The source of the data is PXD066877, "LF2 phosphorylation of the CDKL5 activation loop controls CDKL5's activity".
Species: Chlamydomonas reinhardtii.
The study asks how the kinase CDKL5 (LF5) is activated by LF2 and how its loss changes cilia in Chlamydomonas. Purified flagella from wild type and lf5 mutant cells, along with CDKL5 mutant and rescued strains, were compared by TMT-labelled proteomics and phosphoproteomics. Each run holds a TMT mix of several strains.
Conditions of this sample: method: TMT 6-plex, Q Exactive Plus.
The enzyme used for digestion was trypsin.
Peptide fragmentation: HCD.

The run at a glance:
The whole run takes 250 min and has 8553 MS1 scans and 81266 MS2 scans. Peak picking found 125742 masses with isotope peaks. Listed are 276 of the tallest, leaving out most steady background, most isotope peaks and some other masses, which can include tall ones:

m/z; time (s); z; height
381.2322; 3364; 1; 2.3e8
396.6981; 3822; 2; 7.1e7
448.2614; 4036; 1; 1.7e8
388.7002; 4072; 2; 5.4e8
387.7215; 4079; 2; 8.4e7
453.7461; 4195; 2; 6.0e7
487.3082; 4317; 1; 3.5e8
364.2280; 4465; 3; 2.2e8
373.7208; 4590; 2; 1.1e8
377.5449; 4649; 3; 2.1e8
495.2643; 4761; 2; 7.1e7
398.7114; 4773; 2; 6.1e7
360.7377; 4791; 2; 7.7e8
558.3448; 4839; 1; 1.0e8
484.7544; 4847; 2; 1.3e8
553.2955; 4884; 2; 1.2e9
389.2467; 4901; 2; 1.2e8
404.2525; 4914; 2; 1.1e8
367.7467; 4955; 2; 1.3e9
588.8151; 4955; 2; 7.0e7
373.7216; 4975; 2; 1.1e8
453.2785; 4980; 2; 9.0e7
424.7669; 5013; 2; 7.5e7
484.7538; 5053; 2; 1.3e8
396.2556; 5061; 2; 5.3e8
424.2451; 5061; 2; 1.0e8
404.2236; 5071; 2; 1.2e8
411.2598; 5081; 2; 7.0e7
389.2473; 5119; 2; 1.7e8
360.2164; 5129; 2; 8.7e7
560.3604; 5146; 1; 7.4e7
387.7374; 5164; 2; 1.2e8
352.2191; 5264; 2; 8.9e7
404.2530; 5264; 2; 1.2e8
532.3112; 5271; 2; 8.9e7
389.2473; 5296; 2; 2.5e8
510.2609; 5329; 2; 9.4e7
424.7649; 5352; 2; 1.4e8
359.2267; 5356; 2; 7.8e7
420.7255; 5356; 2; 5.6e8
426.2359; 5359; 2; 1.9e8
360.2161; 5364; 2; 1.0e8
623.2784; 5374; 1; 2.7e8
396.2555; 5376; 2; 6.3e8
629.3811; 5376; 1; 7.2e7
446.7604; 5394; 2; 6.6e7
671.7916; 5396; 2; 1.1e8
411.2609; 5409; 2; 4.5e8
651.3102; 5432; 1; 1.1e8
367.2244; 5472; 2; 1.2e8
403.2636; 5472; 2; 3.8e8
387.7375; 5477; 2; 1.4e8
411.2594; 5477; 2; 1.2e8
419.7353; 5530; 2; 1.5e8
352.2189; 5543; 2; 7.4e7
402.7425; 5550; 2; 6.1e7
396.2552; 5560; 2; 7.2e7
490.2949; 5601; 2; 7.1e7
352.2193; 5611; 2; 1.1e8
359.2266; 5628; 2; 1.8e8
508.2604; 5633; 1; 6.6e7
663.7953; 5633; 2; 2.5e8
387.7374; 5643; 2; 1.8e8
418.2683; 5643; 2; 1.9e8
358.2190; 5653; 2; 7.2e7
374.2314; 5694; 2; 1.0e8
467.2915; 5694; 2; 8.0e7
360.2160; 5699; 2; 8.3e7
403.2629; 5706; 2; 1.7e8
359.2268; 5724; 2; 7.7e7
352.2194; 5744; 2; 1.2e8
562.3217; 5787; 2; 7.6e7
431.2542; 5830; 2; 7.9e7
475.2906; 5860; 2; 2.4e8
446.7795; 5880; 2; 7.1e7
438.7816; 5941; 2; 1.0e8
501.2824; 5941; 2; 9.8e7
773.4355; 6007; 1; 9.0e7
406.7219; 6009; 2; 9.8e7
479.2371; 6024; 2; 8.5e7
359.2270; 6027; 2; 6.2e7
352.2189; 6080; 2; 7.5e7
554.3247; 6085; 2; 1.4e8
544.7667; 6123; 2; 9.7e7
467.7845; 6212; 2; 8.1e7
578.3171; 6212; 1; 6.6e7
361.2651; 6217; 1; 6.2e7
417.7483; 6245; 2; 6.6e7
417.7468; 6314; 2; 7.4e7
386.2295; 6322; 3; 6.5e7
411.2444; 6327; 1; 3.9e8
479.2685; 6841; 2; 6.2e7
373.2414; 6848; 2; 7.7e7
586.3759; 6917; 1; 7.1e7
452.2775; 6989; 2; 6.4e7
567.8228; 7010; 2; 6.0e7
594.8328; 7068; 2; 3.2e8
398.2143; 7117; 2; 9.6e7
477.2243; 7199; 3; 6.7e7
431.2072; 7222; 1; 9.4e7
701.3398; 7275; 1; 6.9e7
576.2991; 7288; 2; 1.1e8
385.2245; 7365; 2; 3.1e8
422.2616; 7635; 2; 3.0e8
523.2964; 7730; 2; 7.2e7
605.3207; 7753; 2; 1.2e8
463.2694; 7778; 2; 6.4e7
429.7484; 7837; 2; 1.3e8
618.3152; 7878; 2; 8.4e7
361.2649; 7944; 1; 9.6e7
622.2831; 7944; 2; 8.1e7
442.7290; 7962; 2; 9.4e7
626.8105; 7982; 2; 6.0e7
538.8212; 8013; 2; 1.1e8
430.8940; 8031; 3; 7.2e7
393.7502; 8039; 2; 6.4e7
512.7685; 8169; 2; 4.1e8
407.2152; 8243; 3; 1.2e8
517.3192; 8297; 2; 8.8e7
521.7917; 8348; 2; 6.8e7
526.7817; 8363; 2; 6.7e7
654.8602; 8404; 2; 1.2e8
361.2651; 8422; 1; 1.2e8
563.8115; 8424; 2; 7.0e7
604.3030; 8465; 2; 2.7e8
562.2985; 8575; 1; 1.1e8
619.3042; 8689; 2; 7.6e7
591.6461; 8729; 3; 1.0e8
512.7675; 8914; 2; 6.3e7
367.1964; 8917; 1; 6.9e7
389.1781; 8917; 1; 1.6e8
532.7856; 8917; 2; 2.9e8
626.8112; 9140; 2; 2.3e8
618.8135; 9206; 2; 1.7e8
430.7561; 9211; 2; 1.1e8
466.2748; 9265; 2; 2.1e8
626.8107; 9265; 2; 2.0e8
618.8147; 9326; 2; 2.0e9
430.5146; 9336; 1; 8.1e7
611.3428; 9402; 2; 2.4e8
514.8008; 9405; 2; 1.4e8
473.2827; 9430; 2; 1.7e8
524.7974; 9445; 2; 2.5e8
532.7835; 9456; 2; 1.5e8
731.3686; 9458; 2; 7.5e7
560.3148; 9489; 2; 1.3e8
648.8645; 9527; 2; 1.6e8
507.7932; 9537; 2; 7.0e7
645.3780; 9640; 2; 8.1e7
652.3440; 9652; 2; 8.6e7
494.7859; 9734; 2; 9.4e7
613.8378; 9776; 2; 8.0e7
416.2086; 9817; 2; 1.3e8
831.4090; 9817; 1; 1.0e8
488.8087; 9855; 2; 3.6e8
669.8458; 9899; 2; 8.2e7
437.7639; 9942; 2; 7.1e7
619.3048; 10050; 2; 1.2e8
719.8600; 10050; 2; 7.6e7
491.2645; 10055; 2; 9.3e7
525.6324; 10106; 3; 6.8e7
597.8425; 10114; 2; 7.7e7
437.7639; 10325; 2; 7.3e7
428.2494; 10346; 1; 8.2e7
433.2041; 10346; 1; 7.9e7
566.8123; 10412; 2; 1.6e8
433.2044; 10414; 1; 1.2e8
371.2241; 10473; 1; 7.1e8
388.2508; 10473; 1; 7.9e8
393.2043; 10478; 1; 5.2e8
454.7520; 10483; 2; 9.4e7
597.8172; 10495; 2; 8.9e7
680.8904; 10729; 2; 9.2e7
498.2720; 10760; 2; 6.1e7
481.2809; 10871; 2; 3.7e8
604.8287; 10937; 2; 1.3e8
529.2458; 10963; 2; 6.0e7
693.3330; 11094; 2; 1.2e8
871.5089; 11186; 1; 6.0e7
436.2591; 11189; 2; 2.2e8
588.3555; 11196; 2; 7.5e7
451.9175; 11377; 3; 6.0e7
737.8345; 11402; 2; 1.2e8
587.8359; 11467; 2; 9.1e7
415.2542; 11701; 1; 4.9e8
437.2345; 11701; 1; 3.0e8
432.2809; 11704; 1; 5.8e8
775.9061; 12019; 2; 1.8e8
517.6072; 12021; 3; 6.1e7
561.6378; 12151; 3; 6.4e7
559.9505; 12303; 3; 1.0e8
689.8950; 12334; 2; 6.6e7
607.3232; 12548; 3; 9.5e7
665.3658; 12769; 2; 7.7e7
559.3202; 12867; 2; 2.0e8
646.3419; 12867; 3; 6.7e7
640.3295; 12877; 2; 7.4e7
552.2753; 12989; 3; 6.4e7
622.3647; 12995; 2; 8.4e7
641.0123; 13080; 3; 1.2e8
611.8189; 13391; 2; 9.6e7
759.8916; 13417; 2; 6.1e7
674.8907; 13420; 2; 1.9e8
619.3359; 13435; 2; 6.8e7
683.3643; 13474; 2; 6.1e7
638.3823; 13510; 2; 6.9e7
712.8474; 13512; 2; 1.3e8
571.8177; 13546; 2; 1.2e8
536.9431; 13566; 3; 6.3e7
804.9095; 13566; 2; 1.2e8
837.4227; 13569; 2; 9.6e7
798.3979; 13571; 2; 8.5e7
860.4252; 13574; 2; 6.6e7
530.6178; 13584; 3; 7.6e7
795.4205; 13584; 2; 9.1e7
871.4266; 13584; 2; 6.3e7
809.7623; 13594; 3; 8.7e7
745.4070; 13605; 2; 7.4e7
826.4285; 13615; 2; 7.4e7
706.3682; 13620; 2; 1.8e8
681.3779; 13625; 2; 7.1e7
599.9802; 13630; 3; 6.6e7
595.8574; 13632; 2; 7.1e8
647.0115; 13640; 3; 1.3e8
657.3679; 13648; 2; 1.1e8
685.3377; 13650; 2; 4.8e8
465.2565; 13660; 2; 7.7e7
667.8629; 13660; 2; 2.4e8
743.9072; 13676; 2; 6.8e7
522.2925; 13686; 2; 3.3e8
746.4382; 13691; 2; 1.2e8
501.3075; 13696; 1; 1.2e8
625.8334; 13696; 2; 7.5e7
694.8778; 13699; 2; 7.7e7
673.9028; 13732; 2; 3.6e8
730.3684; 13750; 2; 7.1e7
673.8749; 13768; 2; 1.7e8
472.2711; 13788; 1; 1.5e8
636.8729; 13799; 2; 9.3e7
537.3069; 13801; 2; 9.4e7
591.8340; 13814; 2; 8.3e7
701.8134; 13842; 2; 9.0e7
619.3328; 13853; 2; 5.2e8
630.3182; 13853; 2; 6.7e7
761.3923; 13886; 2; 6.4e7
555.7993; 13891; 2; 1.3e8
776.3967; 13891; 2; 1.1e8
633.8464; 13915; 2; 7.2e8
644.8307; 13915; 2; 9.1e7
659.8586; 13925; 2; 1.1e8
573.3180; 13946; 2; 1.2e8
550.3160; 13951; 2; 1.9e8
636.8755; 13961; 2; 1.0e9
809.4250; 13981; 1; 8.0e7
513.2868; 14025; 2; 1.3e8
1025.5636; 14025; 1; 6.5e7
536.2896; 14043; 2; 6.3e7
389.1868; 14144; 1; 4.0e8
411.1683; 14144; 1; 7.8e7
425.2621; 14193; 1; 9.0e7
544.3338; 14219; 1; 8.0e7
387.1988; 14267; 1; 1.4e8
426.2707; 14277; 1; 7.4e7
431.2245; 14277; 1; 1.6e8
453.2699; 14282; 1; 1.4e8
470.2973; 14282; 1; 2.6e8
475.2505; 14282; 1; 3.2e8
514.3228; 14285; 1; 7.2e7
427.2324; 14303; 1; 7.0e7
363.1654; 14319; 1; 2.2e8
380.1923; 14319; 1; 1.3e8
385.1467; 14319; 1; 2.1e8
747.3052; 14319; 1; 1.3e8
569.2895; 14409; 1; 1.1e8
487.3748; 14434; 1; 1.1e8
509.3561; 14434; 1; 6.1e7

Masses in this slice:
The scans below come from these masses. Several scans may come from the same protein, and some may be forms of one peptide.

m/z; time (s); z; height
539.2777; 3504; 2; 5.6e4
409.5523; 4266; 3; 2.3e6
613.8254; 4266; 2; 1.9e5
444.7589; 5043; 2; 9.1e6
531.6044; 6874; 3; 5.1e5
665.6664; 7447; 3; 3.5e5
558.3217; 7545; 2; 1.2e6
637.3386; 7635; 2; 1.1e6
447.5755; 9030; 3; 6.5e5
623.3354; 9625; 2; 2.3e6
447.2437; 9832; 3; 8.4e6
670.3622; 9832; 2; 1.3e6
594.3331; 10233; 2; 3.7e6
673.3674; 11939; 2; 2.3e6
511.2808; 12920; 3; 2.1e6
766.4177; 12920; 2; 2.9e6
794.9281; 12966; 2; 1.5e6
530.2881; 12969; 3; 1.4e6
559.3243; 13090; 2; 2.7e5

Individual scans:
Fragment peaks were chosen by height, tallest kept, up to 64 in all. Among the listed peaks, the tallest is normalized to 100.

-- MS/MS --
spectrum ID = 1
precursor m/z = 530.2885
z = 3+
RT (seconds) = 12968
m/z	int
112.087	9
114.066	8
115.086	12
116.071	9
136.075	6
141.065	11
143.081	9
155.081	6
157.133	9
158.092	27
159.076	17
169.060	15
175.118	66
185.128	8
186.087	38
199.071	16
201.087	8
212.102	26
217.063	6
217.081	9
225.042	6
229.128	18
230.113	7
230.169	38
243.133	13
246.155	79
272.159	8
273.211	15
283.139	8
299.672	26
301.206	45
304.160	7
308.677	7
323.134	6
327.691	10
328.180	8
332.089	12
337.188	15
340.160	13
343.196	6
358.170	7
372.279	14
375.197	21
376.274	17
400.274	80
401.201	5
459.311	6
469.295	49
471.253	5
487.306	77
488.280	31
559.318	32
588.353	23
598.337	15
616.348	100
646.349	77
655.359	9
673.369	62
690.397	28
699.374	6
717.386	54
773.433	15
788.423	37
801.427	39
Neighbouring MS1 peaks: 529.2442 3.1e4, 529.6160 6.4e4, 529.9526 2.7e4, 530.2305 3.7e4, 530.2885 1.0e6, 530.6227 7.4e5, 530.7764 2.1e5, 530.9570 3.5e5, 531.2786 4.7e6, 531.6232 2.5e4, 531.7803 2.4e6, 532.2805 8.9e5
Best match: (tmt)-AVSEGQAASALEAR [high]
Annotation:
y1: 175.118
y2: 246.155
y3: 375.197
y4: 488.280
y5: 559.318
y6: 646.349
y7: 717.386
y8: 788.423
b1: 301.206
b2: 400.274
b3: 487.306
b4: 616.348
b5: 673.369
b6: 801.427
y1-NH3: 158.092
y2-NH3: 229.128
y3-NH3: 358.170
y4-NH3: 471.253
y7-H2O: 699.374
b3-H2O: 469.295
b4-H2O: 598.337
b5-H2O: 655.359
a1: 273.211
a2: 372.279
a3: 459.311
a4: 588.353
a6: 773.433
internal-AA-CO: 115.086
internal-AS-H2O: 141.065
internal-AA: 143.081
internal-AL-CO: 157.133
internal-AS: 159.076
internal-AL: 185.128
internal-GQ: 186.087
internal-SE-H2O: 199.071
internal-EA: 201.087
internal-AAS-H2O: 212.102
internal-SE: 217.081
internal-AAS: 230.113
internal-LE: 243.133
internal-SAL: 272.159
internal-ASAL: 343.196
internal-SALE: 401.201
imm(R-NH3): 112.087
cleaved tag: 230.169

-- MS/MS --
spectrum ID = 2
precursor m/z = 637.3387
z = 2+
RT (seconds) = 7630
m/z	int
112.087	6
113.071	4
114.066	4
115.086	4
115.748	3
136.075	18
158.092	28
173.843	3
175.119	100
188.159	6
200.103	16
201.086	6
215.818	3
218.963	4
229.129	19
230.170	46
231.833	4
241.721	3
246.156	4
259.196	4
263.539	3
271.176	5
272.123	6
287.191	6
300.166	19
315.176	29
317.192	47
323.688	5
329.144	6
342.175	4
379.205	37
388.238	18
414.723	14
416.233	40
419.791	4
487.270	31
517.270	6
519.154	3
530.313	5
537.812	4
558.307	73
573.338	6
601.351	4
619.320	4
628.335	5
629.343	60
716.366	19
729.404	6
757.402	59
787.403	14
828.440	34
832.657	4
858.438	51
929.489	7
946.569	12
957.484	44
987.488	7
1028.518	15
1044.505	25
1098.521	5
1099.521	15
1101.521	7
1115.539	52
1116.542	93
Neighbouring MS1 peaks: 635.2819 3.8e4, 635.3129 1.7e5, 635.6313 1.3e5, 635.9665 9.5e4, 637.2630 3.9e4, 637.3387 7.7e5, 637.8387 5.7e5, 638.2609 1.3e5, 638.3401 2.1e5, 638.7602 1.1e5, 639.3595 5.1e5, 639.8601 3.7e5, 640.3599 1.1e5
Best match: (tmt)-GEAAAQAEAAR [high]
Annotation:
y1: 175.119
y2: 246.156
y3: 317.192
y5: 517.270
y7: 716.366
y8: 787.403
y9: 858.438
y10: 987.488
b1: 287.191
b2: 416.233
b3: 487.270
b4: 558.307
b5: 629.343
b6: 757.402
b7: 828.440
b8: 957.484
b9: 1028.518
y1-NH3: 158.092
y2-NH3: 229.129
y3-NH3: 300.166
a1: 259.196
a2: 388.238
a4: 530.313
a5: 601.351
a6: 729.404
a8: 929.489
precursor-H2O(2+): 628.335
internal-AQ: 200.103
internal-EA: 201.086
internal-EAA: 272.123
internal-QAE: 329.144
internal-AAAQ: 342.175
imm(R-NH3): 112.087
cleaved tag: 230.170

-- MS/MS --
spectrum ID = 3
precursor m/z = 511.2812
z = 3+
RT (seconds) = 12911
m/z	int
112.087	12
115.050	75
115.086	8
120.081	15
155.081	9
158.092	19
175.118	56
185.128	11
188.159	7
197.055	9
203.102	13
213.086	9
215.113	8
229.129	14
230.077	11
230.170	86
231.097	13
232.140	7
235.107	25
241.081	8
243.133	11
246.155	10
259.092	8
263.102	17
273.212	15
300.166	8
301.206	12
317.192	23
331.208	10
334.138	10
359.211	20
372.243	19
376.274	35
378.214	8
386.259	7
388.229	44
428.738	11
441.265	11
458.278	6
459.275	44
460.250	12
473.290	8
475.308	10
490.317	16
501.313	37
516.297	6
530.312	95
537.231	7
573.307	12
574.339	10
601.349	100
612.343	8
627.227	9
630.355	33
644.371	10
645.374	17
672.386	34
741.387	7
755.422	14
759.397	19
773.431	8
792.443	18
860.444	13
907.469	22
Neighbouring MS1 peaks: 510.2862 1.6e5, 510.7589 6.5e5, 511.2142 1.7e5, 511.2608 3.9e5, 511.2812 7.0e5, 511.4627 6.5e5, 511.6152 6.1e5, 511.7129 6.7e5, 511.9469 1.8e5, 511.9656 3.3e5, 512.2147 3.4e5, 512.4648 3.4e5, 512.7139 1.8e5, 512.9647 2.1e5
Best match: (tmt)-AASAAATEELAAAR [high]
Annotation:
y1: 175.118
y2: 246.155
y3: 317.192
y4: 388.229
y5: 501.313
y6: 630.355
y7: 759.397
y8: 860.444
b1: 301.206
b2: 372.243
b3: 459.275
b4: 530.312
b5: 601.349
b6: 672.386
b7: 773.431
y1-NH3: 158.092
y2-NH3: 229.129
y3-NH3: 300.166
y6-H2O: 612.343
y7-H2O: 741.387
b3-H2O: 441.265
b7-H2O: 755.422
a1: 273.212
internal-LA: 185.128
internal-TE-CO: 203.102
internal-TE-H2O: 213.086
internal-TE: 231.097
internal-EE-H2O: 241.081
internal-EL: 243.133
internal-EE: 259.092
imm(R-NH3): 112.087
cleaved tag: 230.170

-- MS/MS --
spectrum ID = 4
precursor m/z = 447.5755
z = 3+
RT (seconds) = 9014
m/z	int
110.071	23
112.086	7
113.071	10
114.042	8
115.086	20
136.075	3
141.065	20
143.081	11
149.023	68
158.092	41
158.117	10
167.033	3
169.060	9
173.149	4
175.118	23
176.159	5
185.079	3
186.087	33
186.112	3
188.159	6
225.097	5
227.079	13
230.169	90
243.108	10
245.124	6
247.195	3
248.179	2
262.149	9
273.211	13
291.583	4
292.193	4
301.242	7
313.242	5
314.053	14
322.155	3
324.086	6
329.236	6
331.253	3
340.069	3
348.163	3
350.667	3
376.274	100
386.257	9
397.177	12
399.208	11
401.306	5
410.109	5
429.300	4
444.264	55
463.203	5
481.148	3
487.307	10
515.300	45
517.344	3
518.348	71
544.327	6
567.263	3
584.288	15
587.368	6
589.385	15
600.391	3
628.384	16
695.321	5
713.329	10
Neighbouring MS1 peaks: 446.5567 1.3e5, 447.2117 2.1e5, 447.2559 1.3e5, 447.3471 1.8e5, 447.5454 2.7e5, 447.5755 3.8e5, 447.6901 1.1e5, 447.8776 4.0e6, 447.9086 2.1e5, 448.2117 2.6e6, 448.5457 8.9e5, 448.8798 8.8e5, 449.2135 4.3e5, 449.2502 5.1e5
Best match: (tmt)-VDALEGQHSR [high]
Annotation:
y1: 175.118
y2: 262.149
y3: 399.208
y5: 584.288
y6: 713.329
b1: 329.236
b2: 444.264
b3: 515.300
b4: 628.384
y1-NH3: 158.092
y2-NH3: 245.124
y5-NH3: 567.263
y6-H2O: 695.321
y6-H2O(2+): 348.163
a1: 301.242
a3: 487.307
a4: 600.391
imm(H): 110.071
imm(R-NH3): 112.086
cleaved tag: 230.169

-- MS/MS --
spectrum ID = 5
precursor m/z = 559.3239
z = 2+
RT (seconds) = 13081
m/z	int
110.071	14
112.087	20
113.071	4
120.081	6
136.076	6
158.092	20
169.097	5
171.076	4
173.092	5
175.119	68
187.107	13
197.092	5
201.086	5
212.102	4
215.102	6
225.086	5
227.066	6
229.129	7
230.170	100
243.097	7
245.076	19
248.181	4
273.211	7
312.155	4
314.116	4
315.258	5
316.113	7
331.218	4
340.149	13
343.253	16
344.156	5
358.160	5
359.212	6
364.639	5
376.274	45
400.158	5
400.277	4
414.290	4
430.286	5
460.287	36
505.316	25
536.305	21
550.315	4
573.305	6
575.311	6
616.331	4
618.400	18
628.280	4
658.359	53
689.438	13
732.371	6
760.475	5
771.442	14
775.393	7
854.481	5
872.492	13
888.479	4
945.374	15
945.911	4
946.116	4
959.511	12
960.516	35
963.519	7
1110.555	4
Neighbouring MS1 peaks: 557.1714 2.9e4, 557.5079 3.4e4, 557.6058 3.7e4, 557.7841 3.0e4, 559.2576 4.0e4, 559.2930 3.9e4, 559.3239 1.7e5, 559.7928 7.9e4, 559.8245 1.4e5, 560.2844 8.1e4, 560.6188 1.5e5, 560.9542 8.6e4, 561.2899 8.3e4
Best match: (tmt)-LAEDLTAR [high]
Annotation:
y1: 175.119
y4: 460.287
y5: 575.311
y7: 775.393
b1: 343.253
b2: 414.290
b4: 658.359
b5: 771.442
b6: 872.492
y1-NH3: 158.092
y2-NH3: 229.129
b6-H2O: 854.481
a1: 315.258
precursor-H2O(2+): 550.315
internal-AED: 316.113
internal-EDL-H2O: 340.149
internal-EDL: 358.160
imm(R-NH3): 112.087
cleaved tag: 230.170

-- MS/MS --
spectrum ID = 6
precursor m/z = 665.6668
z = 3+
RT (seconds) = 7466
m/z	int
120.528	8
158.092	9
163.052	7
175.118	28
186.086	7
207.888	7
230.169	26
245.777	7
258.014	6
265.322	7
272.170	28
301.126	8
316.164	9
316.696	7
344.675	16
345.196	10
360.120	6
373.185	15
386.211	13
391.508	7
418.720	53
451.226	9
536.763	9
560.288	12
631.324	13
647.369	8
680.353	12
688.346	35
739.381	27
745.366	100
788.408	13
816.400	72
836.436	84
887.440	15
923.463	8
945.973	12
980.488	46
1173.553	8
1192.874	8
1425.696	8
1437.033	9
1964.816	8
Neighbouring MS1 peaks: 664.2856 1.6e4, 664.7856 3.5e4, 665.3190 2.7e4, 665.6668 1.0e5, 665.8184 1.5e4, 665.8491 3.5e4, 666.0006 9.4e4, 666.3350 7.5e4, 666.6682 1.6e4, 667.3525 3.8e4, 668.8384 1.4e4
Best match: (tmt)-SEGGAGGAAQGSPPQQGPGR [high]
Annotation:
y1: 175.118
y4: 386.211
y7: 739.381
y8: 836.436
y8(2+): 418.720
y9: 923.463
y10: 980.488
b4: 560.288
b5: 631.324
b6: 688.346
b7: 745.366
b8: 816.400
b9: 887.440
y1-NH3: 158.092
a8: 788.408
internal-QG: 186.086
internal-PPQQ: 451.226
cleaved tag: 230.169

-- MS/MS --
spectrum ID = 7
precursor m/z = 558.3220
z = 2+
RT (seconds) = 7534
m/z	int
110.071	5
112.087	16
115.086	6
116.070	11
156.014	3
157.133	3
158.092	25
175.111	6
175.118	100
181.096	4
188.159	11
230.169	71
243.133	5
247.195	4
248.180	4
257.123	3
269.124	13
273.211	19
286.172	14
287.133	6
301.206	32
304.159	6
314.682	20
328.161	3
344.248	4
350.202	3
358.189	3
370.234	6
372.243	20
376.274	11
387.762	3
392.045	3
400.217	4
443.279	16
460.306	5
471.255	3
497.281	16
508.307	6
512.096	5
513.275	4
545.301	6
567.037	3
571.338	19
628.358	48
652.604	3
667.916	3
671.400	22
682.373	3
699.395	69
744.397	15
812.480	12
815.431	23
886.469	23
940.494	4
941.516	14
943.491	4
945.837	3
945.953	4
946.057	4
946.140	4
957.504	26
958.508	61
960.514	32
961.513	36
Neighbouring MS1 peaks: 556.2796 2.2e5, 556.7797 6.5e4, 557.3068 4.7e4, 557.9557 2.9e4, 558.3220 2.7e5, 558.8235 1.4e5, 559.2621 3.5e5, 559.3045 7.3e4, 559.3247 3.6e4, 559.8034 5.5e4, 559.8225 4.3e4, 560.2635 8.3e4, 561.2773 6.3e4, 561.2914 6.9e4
Best match: (tmt)-AAAQGAIER [high]
Annotation:
y1: 175.118
y2: 304.159
y5: 545.301
y7: 744.397
y8: 815.431
b1: 301.206
b2: 372.243
b3: 443.279
b4: 571.338
b5: 628.358
b6: 699.395
b7: 812.480
b8: 941.516
y1-NH3: 158.092
y2-NH3: 287.133
y3-NH3: 400.217
y4-NH3: 471.255
b6-NH3: 682.373
a1: 273.211
a2: 344.248
a6: 671.400
internal-IE: 243.133
internal-AQG: 257.123
internal-AAQG: 328.161
imm(R-NH3): 112.087
cleaved tag: 230.169

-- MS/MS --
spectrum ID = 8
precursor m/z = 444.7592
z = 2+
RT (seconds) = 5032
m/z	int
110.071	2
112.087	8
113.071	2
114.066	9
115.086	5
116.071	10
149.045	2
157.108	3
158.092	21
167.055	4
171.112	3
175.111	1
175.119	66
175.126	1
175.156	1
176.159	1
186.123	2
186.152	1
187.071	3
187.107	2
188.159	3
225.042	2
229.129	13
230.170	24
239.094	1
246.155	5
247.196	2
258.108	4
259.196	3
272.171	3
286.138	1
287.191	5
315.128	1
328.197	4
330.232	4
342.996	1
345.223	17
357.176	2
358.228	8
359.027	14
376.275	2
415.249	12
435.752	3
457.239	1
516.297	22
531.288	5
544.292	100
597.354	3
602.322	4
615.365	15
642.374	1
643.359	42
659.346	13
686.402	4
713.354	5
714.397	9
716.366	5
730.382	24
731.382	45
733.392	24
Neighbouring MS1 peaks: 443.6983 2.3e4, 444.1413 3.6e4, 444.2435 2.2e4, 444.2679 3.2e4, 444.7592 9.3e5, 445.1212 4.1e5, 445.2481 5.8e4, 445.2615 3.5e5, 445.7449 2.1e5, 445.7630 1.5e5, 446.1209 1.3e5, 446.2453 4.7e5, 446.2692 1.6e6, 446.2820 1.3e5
Best match: (tmt)-GAGEVAR [fairly high]
Annotation:
y1: 175.119
y2: 246.155
y3: 345.223
y5: 531.288
y6: 602.322
b1: 287.191
b2: 358.228
b3: 415.249
b4: 544.292
b5: 643.359
b6: 714.397
y1-H2O: 157.108
y1-NH3: 158.092
y2-NH3: 229.129
y3-NH3: 328.197
y4-NH3: 457.239
a1: 259.196
a2: 330.232
a4: 516.297
a5: 615.365
a6: 686.402
precursor-H2O(2+): 435.752
internal-VA: 171.112
internal-GE: 187.071
internal-AGE: 258.108
internal-GEV: 286.138
internal-AGEV: 357.176
imm(R-NH3): 112.087
cleaved tag: 230.170

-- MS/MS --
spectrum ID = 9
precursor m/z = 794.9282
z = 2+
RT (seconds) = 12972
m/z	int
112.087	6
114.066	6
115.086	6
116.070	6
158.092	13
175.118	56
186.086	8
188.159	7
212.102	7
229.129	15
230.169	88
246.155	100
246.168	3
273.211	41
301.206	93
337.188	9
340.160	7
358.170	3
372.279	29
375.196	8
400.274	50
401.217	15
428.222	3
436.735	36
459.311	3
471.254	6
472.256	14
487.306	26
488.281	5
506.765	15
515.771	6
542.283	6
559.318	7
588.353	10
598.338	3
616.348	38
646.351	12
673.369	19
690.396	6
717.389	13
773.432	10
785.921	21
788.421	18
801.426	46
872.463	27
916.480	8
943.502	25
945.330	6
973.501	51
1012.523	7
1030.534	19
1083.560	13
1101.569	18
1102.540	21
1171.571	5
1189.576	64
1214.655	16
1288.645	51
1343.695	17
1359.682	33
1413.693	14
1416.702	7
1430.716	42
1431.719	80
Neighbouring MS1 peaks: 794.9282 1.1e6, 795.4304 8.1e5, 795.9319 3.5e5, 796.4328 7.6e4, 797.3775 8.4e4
Same neutral mass as scan 1, at another charge and at about the same time. Recurring here: that scan's y1, y2, y3, y4, y5, y6, y7 and y8.
Best match: (tmt)-AVSEGQAASALEAR [high]
Annotation:
y1: 175.118
y2: 246.155
y3: 375.196
y4: 488.281
y5: 559.318
y6: 646.351
y7: 717.389
y8: 788.421
y9: 916.480
y10: 973.501
y11: 1102.540
y12: 1189.576
y13: 1288.645
b1: 301.206
b2: 400.274
b3: 487.306
b4: 616.348
b5: 673.369
b6: 801.426
b7: 872.463
b8: 943.502
b9: 1030.534
b10: 1101.569
b11: 1214.655
b12: 1343.695
y1-NH3: 158.092
y2-NH3: 229.129
y3-NH3: 358.170
y4-NH3: 471.254
y12-H2O: 1171.571
b4-H2O: 598.338
b9-H2O: 1012.523
b10-H2O: 1083.560
a1: 273.211
a2: 372.279
a3: 459.311
a4: 588.353
a6: 773.432
precursor-H2O(2+): 785.921
internal-GQ: 186.086
imm(R-NH3): 112.087
cleaved tag: 230.169

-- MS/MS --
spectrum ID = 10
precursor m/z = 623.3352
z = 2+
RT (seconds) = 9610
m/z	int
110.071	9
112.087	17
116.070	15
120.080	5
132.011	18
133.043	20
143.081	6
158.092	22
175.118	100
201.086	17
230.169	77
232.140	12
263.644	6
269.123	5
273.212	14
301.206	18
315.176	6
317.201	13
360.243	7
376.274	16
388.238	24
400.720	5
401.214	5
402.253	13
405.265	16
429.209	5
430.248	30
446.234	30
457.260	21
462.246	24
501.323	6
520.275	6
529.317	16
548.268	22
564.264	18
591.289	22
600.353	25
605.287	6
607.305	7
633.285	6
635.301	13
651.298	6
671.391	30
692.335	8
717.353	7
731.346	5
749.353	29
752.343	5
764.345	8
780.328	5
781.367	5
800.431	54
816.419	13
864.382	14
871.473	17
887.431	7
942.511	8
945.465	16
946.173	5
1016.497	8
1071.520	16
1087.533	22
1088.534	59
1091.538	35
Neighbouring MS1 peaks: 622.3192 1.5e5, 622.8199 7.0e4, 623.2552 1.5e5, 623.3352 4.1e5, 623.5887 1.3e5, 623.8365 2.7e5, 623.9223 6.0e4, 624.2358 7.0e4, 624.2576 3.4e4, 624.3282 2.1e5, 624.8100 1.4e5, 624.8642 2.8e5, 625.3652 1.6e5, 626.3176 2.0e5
Best match: (tmt)-AEVAAEAAER [high]
Annotation:
y1: 175.118
y4: 446.234
y7: 717.353
y8: 816.419
y9: 945.465
b1: 301.206
b2: 430.248
b3: 529.317
b4: 600.353
b5: 671.391
b6: 800.431
b7: 871.473
b8: 942.511
y1-NH3: 158.092
y4-NH3: 429.209
a1: 273.212
a2: 402.253
a3: 501.323
imm(R-NH3): 112.087
cleaved tag: 230.169

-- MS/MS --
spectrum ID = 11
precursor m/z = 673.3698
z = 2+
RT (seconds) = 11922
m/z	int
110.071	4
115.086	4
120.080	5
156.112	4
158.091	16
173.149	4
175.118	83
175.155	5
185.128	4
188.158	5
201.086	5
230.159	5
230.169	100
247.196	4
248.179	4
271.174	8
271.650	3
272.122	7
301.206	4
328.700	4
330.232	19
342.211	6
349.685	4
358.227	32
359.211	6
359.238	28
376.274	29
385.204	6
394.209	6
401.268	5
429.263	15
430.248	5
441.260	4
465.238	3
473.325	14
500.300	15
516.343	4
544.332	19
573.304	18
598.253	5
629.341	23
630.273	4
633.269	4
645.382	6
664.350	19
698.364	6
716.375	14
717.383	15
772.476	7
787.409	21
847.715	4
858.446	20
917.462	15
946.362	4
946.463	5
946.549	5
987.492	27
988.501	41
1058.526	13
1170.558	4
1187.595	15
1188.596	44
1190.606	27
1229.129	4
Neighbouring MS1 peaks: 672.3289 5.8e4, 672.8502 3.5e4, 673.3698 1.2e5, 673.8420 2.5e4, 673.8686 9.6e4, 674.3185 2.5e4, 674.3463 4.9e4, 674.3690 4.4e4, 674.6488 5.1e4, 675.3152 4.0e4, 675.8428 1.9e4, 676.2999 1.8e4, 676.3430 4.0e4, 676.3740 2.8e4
Best match: (tmt)-QAAESAAEALR [high]
Annotation:
y1: 175.118
y3: 359.238
y7: 717.383
y9: 917.462
y10: 988.501
b1: 358.227
b2: 429.263
b3: 500.300
b4: 629.341
b5: 716.375
b6: 787.409
b7: 858.446
b8: 987.492
b9: 1058.526
y1-NH3: 158.091
y2-NH3: 271.174
y3-NH3: 342.211
y5-NH3(2+): 271.650
b5-H2O: 698.364
a1: 330.232
a2: 401.268
internal-AL: 185.128
internal-AE: 201.086
internal-AAE: 272.122
internal-AEAL: 385.204
cleaved tag: 230.169

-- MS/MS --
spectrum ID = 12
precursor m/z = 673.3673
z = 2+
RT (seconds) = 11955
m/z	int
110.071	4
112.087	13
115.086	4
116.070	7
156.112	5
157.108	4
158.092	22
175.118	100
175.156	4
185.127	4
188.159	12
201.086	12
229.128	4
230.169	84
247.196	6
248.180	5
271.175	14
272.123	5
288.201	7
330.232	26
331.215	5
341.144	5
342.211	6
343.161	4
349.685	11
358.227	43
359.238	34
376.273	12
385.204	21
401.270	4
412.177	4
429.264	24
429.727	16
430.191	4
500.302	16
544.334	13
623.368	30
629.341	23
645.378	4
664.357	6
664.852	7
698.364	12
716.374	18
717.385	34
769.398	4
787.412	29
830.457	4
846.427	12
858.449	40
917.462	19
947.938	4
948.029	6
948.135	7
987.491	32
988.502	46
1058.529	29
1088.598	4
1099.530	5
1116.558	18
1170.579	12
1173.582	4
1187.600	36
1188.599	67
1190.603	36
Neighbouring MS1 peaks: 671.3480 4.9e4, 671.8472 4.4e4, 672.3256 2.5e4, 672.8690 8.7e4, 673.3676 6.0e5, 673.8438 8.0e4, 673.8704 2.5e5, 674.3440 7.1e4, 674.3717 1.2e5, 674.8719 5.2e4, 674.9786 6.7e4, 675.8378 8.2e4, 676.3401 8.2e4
Same precursor as scan 11. Recurring here: that scan's b7, b8, b9, y1, y3, y7, y9 and y10.
Best match: (tmt)-QAAESAAEALR [high]
Annotation:
y1: 175.118
y2: 288.201
y3: 359.238
y7: 717.385
y8: 846.427
y9: 917.462
y10: 988.502
b1: 358.227
b2: 429.264
b3: 500.302
b4: 629.341
b5: 716.374
b6: 787.412
b7: 858.449
b8: 987.491
b9: 1058.529
y1-H2O: 157.108
y1-NH3: 158.092
y2-NH3: 271.175
y3-NH3: 342.211
b5-H2O: 698.364
b6-H2O: 769.398
a1: 330.232
a2: 401.270
a7: 830.457
precursor-H2O(2+): 664.357
precursor-NH3(2+): 664.852
internal-AL: 185.127
internal-AE: 201.086
internal-AAE: 272.123
internal-AAEA: 343.161
internal-AEAL: 385.204
imm(R-NH3): 112.087
cleaved tag: 230.169

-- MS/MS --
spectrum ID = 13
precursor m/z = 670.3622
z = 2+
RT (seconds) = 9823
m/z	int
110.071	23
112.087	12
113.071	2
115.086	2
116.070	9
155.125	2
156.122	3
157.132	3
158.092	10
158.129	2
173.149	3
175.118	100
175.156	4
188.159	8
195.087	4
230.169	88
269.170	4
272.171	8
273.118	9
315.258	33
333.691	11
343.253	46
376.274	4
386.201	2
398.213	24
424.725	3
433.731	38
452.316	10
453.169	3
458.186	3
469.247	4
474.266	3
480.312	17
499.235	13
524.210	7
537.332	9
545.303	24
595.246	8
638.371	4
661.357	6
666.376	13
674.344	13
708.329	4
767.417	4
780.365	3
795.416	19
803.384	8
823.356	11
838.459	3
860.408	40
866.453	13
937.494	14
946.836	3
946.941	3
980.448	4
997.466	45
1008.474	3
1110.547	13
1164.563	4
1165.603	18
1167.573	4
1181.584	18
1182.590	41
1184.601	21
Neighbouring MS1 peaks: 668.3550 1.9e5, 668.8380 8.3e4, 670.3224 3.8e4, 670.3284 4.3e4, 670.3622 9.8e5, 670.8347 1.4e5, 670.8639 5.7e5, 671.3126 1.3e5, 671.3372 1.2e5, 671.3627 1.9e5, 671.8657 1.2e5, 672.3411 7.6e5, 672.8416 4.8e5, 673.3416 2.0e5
Best match: (tmt)-LHGEEAALDR [high]
Annotation:
y1: 175.118
y4: 474.266
y5: 545.303
y6: 674.344
y7: 803.384
y8: 860.408
y9: 997.466
y9(2+): 499.235
b1: 343.253
b2: 480.312
b3: 537.332
b4: 666.376
b5: 795.416
b5(2+): 398.213
b6: 866.453
b6(2+): 433.731
b7: 937.494
b7(2+): 469.247
b9: 1165.603
y1-NH3: 158.092
y2-NH3: 273.118
y3-NH3: 386.201
y9-NH3: 980.448
b6-H2O(2+): 424.725
a1: 315.258
a2: 452.316
a5: 767.417
a6: 838.459
precursor-H2O(2+): 661.357
internal-HG: 195.087
internal-HGEE: 453.169
imm(H): 110.071
imm(R-NH3): 112.087
cleaved tag: 230.169

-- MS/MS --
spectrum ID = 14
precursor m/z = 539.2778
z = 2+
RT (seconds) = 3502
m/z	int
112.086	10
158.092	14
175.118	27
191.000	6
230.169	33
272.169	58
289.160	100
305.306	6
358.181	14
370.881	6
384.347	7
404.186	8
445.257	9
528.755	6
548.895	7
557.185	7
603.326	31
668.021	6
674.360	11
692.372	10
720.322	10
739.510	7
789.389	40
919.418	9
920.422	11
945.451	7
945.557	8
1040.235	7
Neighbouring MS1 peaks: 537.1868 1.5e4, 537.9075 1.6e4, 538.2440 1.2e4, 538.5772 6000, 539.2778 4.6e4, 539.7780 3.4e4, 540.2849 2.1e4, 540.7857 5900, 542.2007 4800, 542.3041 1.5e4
Best match: (tmt)-QSASADGGR [fairly high]
Annotation:
y1: 175.118
y3: 289.160
y4: 404.186
y8: 720.322
b2: 445.257
b4: 603.326
b5: 674.360
b6: 789.389
y1-NH3: 158.092
imm(R-NH3): 112.086
cleaved tag: 230.169

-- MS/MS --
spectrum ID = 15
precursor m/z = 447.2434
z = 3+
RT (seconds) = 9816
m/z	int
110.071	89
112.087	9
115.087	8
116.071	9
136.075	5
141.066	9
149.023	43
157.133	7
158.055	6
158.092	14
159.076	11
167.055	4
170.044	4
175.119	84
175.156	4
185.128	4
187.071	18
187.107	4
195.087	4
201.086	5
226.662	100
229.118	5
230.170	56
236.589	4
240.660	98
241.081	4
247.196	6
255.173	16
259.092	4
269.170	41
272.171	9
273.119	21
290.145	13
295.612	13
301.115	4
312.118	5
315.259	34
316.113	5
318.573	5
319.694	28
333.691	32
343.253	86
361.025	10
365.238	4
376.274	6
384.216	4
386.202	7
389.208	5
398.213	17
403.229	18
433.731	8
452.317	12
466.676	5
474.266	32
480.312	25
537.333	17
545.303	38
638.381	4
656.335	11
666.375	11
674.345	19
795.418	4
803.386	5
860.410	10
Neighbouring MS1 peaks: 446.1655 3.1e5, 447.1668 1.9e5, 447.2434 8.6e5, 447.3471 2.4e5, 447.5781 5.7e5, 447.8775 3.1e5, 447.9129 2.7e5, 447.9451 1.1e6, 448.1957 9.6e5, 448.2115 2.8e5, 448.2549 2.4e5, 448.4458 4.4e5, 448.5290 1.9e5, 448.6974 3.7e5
Same neutral mass as scan 13, at another charge and at about the same time. Recurring here: that scan's b5(2+), b6(2+), y1, y4, y5, y6, y7 and y8.
Best match: (tmt)-LHGEEAALDR [high]
Annotation:
y1: 175.119
y2: 290.145
y3: 403.229
y4: 474.266
y5: 545.303
y6: 674.345
y7: 803.386
y8: 860.410
b1: 343.253
b2: 480.312
b2(2+): 240.660
b3: 537.333
b3(2+): 269.170
b4: 666.375
b4(2+): 333.691
b5: 795.418
b5(2+): 398.213
b6(2+): 433.731
y1-NH3: 158.092
y2-NH3: 273.119
y3-NH3: 386.202
y6-H2O: 656.335
b5-H2O(2+): 389.208
a1: 315.259
a2: 452.317
a4: 638.381
internal-AL-CO: 157.133
internal-GE-CO: 159.076
internal-AL: 185.128
internal-GE: 187.071
internal-HG: 195.087
internal-EA: 201.086
internal-LD: 229.118
internal-EE-H2O: 241.081
internal-EE: 259.092
internal-GEE: 316.113
imm(H): 110.071
imm(R-NH3): 112.087
cleaved tag: 230.170

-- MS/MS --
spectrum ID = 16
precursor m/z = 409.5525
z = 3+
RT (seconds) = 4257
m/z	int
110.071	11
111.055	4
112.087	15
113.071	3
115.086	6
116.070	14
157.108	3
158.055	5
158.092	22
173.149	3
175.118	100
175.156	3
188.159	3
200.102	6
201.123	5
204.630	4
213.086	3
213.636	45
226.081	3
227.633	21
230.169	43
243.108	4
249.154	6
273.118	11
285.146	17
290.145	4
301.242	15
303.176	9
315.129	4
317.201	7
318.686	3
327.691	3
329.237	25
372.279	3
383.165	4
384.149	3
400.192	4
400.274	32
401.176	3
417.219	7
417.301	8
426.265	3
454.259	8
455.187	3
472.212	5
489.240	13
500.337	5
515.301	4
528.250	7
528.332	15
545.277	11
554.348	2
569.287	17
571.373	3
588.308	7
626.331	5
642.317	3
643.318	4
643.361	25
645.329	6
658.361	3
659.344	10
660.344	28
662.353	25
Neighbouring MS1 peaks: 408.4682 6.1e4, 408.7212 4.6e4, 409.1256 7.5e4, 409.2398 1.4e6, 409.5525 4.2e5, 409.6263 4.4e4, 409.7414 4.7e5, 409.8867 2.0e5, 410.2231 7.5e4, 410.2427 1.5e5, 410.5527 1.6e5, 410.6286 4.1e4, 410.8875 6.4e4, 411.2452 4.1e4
Best match: (tmt)-SHDIQNQR [high]
Annotation:
y1: 175.118
y2: 303.176
y3: 417.219
y4: 545.277
y5: 658.361
b1: 317.201
b2: 454.259
b2(2+): 227.633
b3: 569.287
b3(2+): 285.146
y1-H2O: 157.108
y1-NH3: 158.092
y3-NH3: 400.192
y4-NH3: 528.250
a2: 426.265
imm(H): 110.071
imm(R-NH3): 112.087
cleaved tag: 230.169

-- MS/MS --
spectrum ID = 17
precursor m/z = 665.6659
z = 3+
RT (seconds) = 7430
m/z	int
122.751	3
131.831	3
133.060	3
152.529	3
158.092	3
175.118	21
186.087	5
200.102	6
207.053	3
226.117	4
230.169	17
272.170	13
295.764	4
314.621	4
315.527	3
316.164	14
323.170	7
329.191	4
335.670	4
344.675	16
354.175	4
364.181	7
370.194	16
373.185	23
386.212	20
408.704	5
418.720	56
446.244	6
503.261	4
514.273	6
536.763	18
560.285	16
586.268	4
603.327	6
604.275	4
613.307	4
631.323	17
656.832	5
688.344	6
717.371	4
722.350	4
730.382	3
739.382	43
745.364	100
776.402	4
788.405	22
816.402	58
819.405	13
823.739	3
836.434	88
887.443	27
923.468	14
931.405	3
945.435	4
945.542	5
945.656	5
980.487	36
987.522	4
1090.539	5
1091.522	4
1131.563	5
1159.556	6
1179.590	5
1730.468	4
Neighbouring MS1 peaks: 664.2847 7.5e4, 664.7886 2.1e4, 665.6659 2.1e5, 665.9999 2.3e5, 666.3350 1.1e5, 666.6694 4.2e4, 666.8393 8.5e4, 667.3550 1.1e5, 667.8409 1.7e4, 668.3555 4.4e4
The same precursor as scan 6. Shared peaks include scan 6's b9, y1, y4, y7, y8, y8(2+), y9 and y10.
Best match: (tmt)-SEGGAGGAAQGSPPQQGPGR [high]
Annotation:
y1: 175.118
y3: 329.191
y4: 386.212
y5: 514.273
y7: 739.382
y7(2+): 370.194
y8: 836.434
y8(2+): 418.720
y9: 923.468
y10: 980.487
y12: 1179.590
b2: 446.244
b3: 503.261
b4: 560.285
b5: 631.323
b6: 688.344
b7: 745.364
b8: 816.402
b9: 887.443
b12: 1159.556
y1-NH3: 158.092
y7-NH3: 722.350
y8-NH3: 819.405
y11-H2O: 1090.539
y11-NH3: 1091.522
b5-H2O: 613.307
a5: 603.327
a7: 717.371
a8: 788.405
internal-QG: 186.087
internal-AQ: 200.102
internal-PQ: 226.117
internal-PPQ: 323.170
internal-PQQ: 354.175
cleaved tag: 230.169

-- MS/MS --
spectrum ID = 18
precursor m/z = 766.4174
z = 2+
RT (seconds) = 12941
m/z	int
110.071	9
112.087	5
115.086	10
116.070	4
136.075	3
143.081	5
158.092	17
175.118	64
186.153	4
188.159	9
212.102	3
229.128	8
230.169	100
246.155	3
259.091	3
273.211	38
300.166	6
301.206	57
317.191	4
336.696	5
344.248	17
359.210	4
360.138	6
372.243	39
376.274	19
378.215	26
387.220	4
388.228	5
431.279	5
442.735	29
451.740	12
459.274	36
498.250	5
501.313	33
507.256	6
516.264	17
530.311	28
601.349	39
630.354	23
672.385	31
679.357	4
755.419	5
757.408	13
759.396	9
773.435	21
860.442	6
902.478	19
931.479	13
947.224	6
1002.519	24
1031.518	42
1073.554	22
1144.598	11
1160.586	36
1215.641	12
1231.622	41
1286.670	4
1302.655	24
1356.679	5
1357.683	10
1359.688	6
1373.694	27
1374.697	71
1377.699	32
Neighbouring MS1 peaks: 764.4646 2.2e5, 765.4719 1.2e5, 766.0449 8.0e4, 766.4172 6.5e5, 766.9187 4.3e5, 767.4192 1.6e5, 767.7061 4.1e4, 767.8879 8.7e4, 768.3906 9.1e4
The same neutral mass as scan 3, at another charge and at about the same time. Recurring here: scan 3's y1, y2, y3, y4, y5, y6, y7 and y8.
Best match: (tmt)-AASAAATEELAAAR [high]
Annotation:
y1: 175.118
y2: 246.155
y3: 317.191
y4: 388.228
y5: 501.313
y6: 630.354
y7: 759.396
y8: 860.442
y9: 931.479
y10: 1002.519
y11: 1073.554
y12: 1160.586
y13: 1231.622
b1: 301.206
b2: 372.243
b3: 459.274
b4: 530.311
b5: 601.349
b6: 672.385
b7: 773.435
b8: 902.478
b9: 1031.518
b10: 1144.598
b11: 1215.641
b12: 1286.670
y1-NH3: 158.092
y2-NH3: 229.128
y3-NH3: 300.166
b7-H2O: 755.419
a1: 273.211
a2: 344.248
a3: 431.279
precursor-H2O(2+): 757.408
internal-AA-CO: 115.086
internal-AA: 143.081
internal-EE: 259.091
internal-TEE: 360.138
imm(R-NH3): 112.087
cleaved tag: 230.169

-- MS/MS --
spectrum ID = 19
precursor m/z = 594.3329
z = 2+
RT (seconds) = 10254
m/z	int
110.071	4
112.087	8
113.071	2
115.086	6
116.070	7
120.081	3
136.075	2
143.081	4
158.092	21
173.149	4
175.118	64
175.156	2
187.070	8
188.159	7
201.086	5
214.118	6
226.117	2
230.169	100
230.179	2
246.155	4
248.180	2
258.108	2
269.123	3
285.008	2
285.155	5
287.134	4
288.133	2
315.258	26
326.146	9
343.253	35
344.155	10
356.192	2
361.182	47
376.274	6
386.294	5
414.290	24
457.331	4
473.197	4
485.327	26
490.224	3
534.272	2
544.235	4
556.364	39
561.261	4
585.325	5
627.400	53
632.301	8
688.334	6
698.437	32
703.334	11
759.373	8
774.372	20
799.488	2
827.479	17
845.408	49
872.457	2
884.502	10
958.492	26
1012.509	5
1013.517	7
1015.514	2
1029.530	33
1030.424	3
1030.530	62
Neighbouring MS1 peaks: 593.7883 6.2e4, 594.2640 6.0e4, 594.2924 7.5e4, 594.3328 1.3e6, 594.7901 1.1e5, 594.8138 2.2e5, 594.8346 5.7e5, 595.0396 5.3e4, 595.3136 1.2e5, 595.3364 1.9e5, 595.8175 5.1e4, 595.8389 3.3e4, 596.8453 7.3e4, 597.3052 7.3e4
Best match: (tmt)-LAAAAAEGER [high]
Annotation:
y1: 175.118
y3: 361.182
y4: 490.224
y5: 561.261
y6: 632.301
y7: 703.334
y8: 774.372
y9: 845.408
b1: 343.253
b2: 414.290
b3: 485.327
b4: 556.364
b5: 627.400
b6: 698.437
b7: 827.479
b8: 884.502
y1-NH3: 158.092
y2-NH3: 287.134
y3-NH3: 344.155
y4-NH3: 473.197
y5-NH3: 544.235
a1: 315.258
a2: 386.294
a3: 457.331
a7: 799.488
precursor-H2O(2+): 585.325
internal-AA-CO: 115.086
internal-AA: 143.081
internal-EG: 187.070
internal-AE: 201.086
internal-AAA: 214.118
internal-AEG: 258.108
internal-AAAA: 285.155
imm(R-NH3): 112.087
cleaved tag: 230.169

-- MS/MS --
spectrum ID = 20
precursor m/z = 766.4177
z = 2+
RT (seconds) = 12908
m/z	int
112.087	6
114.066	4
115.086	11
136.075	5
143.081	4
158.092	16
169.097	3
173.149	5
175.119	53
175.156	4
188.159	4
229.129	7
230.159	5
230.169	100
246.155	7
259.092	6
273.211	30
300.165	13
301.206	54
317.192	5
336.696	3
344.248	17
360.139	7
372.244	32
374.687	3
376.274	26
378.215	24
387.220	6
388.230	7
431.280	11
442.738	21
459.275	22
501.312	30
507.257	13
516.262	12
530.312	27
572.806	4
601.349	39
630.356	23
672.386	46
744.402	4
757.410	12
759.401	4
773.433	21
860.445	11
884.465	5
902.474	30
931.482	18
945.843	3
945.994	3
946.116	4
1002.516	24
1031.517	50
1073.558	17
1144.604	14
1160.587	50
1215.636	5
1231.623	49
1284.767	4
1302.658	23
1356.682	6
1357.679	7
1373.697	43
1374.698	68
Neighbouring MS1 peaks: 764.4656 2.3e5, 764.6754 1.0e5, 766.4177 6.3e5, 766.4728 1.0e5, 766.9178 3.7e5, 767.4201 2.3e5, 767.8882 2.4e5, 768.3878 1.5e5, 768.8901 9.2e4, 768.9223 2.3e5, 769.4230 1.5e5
The same precursor as scan 18. Shared peaks include scan 18's y6, y7, y8, y9, y10, y11, y12 and y13.
Best match: (tmt)-AASAAATEELAAAR [high]
Annotation:
y1: 175.119
y2: 246.155
y3: 317.192
y4: 388.230
y5: 501.312
y6: 630.356
y7: 759.401
y8: 860.445
y9: 931.482
y10: 1002.516
y11: 1073.558
y12: 1160.587
y13: 1231.623
b1: 301.206
b2: 372.244
b3: 459.275
b4: 530.312
b5: 601.349
b6: 672.386
b7: 773.433
b8: 902.474
b9: 1031.517
b10: 1144.604
b11: 1215.636
y1-NH3: 158.092
y2-NH3: 229.129
y3-NH3: 300.165
b8-H2O: 884.465
a1: 273.211
a2: 344.248
a3: 431.280
precursor-H2O(2+): 757.410
internal-AA-CO: 115.086
internal-AA: 143.081
internal-EE: 259.092
internal-TEE: 360.139
imm(R-NH3): 112.087
cleaved tag: 230.169

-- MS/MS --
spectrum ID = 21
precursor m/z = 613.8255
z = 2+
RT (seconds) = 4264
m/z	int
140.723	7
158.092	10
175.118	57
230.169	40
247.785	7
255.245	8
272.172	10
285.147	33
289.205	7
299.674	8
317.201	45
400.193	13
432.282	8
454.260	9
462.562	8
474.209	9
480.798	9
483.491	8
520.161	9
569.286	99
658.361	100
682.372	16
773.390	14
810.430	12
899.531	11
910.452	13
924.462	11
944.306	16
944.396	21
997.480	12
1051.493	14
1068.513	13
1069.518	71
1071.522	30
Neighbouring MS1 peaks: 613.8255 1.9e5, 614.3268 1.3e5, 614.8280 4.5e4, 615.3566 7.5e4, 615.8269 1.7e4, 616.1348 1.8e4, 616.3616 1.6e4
The same neutral mass as scan 16, in a different charge state and at about the same time. Recurring here: scan 16's b1, b2, b3, y1 and y5.
Best match: (tmt)-SHDIQNQR [high]
Annotation:
y1: 175.118
y5: 658.361
y6: 773.390
y7: 910.452
b1: 317.201
b2: 454.260
b3: 569.286
b4: 682.372
b5: 810.430
b6: 924.462
y1-NH3: 158.092
y3-NH3: 400.193
a1: 289.205
cleaved tag: 230.169

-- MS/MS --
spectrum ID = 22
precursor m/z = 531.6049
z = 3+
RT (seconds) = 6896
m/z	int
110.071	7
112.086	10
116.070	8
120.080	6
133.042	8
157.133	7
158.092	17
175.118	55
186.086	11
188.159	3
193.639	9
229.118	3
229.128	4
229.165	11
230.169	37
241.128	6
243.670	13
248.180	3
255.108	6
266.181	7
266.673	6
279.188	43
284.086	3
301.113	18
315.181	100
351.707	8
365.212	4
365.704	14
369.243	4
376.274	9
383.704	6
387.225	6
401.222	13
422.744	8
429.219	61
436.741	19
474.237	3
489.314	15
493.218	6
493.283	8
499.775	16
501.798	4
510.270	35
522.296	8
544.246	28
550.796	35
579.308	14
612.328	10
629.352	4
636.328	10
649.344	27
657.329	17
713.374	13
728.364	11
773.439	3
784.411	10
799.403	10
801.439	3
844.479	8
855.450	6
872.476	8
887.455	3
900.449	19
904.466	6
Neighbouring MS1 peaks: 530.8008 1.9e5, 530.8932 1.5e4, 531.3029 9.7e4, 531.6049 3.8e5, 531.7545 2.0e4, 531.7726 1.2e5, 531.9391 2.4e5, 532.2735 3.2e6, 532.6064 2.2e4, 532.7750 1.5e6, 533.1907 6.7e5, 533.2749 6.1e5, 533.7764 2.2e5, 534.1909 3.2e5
Best match: (tmt)-RQDTAALDGNM(ox)R [high]
Annotation:
y1: 175.118
y4: 493.218
b1(2+): 193.639
b3: 629.352
b3(2+): 315.181
b4(2+): 365.704
b5: 801.439
b5(2+): 401.222
b6: 872.476
b6(2+): 436.741
b7(2+): 493.283
b8(2+): 550.796
b9(2+): 579.308
b10(2+): 636.328
y1-NH3: 158.092
y4-CH4SO: 429.219
y5-CH4SO: 544.246
y6-CH4SO: 657.329
y7-CH4SO: 728.364
y8-CH4SO: 799.403
y9-CH4SO: 900.449
b3-NH3: 612.328
b4-NH3: 713.374
b5-NH3: 784.411
b6-NH3: 855.450
a5: 773.439
a6: 844.479
precursor-CH4SO(3+): 510.270
imm(R-NH3): 112.086
cleaved tag: 230.169

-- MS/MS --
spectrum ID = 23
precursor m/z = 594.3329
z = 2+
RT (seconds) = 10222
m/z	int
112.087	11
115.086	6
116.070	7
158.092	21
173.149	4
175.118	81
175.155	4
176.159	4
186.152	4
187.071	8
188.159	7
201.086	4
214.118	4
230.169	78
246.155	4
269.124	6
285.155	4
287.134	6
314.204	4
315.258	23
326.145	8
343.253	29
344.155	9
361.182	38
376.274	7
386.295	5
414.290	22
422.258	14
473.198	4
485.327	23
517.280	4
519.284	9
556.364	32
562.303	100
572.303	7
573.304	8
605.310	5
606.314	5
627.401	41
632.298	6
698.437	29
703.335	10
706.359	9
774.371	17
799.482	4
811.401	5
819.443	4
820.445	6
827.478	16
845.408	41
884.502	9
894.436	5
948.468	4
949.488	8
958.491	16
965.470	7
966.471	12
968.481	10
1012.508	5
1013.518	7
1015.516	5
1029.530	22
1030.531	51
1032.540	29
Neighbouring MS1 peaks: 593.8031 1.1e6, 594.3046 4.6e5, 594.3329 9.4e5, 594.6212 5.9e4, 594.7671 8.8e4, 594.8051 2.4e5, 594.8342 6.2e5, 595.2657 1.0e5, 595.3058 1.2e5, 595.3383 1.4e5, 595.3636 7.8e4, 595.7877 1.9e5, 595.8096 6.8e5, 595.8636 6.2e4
The same precursor as scan 19. Shared peaks include that scan's b7, b8, y1, y3, y6, y7, y8 and y9.
Best match: (tmt)-LAAAAAEGER [high]
Annotation:
y1: 175.118
y3: 361.182
y6: 632.298
y7: 703.335
y8: 774.371
y9: 845.408
b1: 343.253
b2: 414.290
b3: 485.327
b4: 556.364
b5: 627.401
b6: 698.437
b7: 827.478
b8: 884.502
y1-NH3: 158.092
y2-NH3: 287.134
y3-NH3: 344.155
y4-NH3: 473.198
a1: 315.258
a2: 386.295
a7: 799.482
internal-EG: 187.071
internal-AE: 201.086
internal-AAA: 214.118
internal-AAAA: 285.155
imm(R-NH3): 112.087
cleaved tag: 230.169

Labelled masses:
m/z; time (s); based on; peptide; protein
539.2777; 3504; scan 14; (tmt)-QSASADGGR; Uncharacterized protein (A0A2K3CNK3)
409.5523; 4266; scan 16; (tmt)-SHDIQNQR; Uncharacterized protein (A0A2K3CNK3)
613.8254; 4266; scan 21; (tmt)-SHDIQNQR; Uncharacterized protein (A0A2K3CNK3)
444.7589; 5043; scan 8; (tmt)-GAGEVAR; Uncharacterized protein (A0A2K3CNK3)
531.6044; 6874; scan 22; (tmt)-RQDTAALDGNM(ox)R; Uncharacterized protein (A0A2K3CNK3)
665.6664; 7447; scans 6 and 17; (tmt)-SEGGAGGAAQGSPPQQGPGR; Uncharacterized protein (A0A2K3CNK3)
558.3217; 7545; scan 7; (tmt)-AAAQGAIER; Uncharacterized protein (A0A2K3CNK3)
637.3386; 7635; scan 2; (tmt)-GEAAAQAEAAR; Uncharacterized protein (A0A2K3CNK3)
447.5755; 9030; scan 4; (tmt)-VDALEGQHSR; Uncharacterized protein (A0A2K3CNK3)
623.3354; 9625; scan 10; (tmt)-AEVAAEAAER; Uncharacterized protein (A0A2K3CNK3)
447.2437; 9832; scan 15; (tmt)-LHGEEAALDR; Uncharacterized protein (A0A2K3CNK3)
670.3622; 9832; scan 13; (tmt)-LHGEEAALDR; Uncharacterized protein (A0A2K3CNK3)
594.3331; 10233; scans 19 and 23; (tmt)-LAAAAAEGER; Uncharacterized protein (A0A2K3CNK3)
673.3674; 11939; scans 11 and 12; (tmt)-QAAESAAEALR; Uncharacterized protein (A0A2K3CNK3)
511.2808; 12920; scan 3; (tmt)-AASAAATEELAAAR; Uncharacterized protein (A0A2K3CNK3)
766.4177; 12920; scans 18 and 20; (tmt)-AASAAATEELAAAR; Uncharacterized protein (A0A2K3CNK3)
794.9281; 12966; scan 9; (tmt)-AVSEGQAASALEAR; Uncharacterized protein (A0A2K3CNK3)
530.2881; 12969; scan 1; (tmt)-AVSEGQAASALEAR; Uncharacterized protein (A0A2K3CNK3)
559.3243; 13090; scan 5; (tmt)-LAEDLTAR; Uncharacterized protein (A0A2K3CNK3)

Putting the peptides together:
- Scans 1, 2, 3, 4, 5, 6, 7, 8, 9, 10, 11, 12, 13, 14, 15, 16, 17, 18, 19, 20, 21, 22 and 23: 15 peptides of Uncharacterized protein (CHLRE_18g749797v5, A0A2K3CNK3). These scans cover residues 22-41, 158-166, 198-212, 298-306, 310-323, 380-389, 434-445, 629-638, 655-665, 671-678, 696-709, 752-772 and 812-821 of its 1801 residues.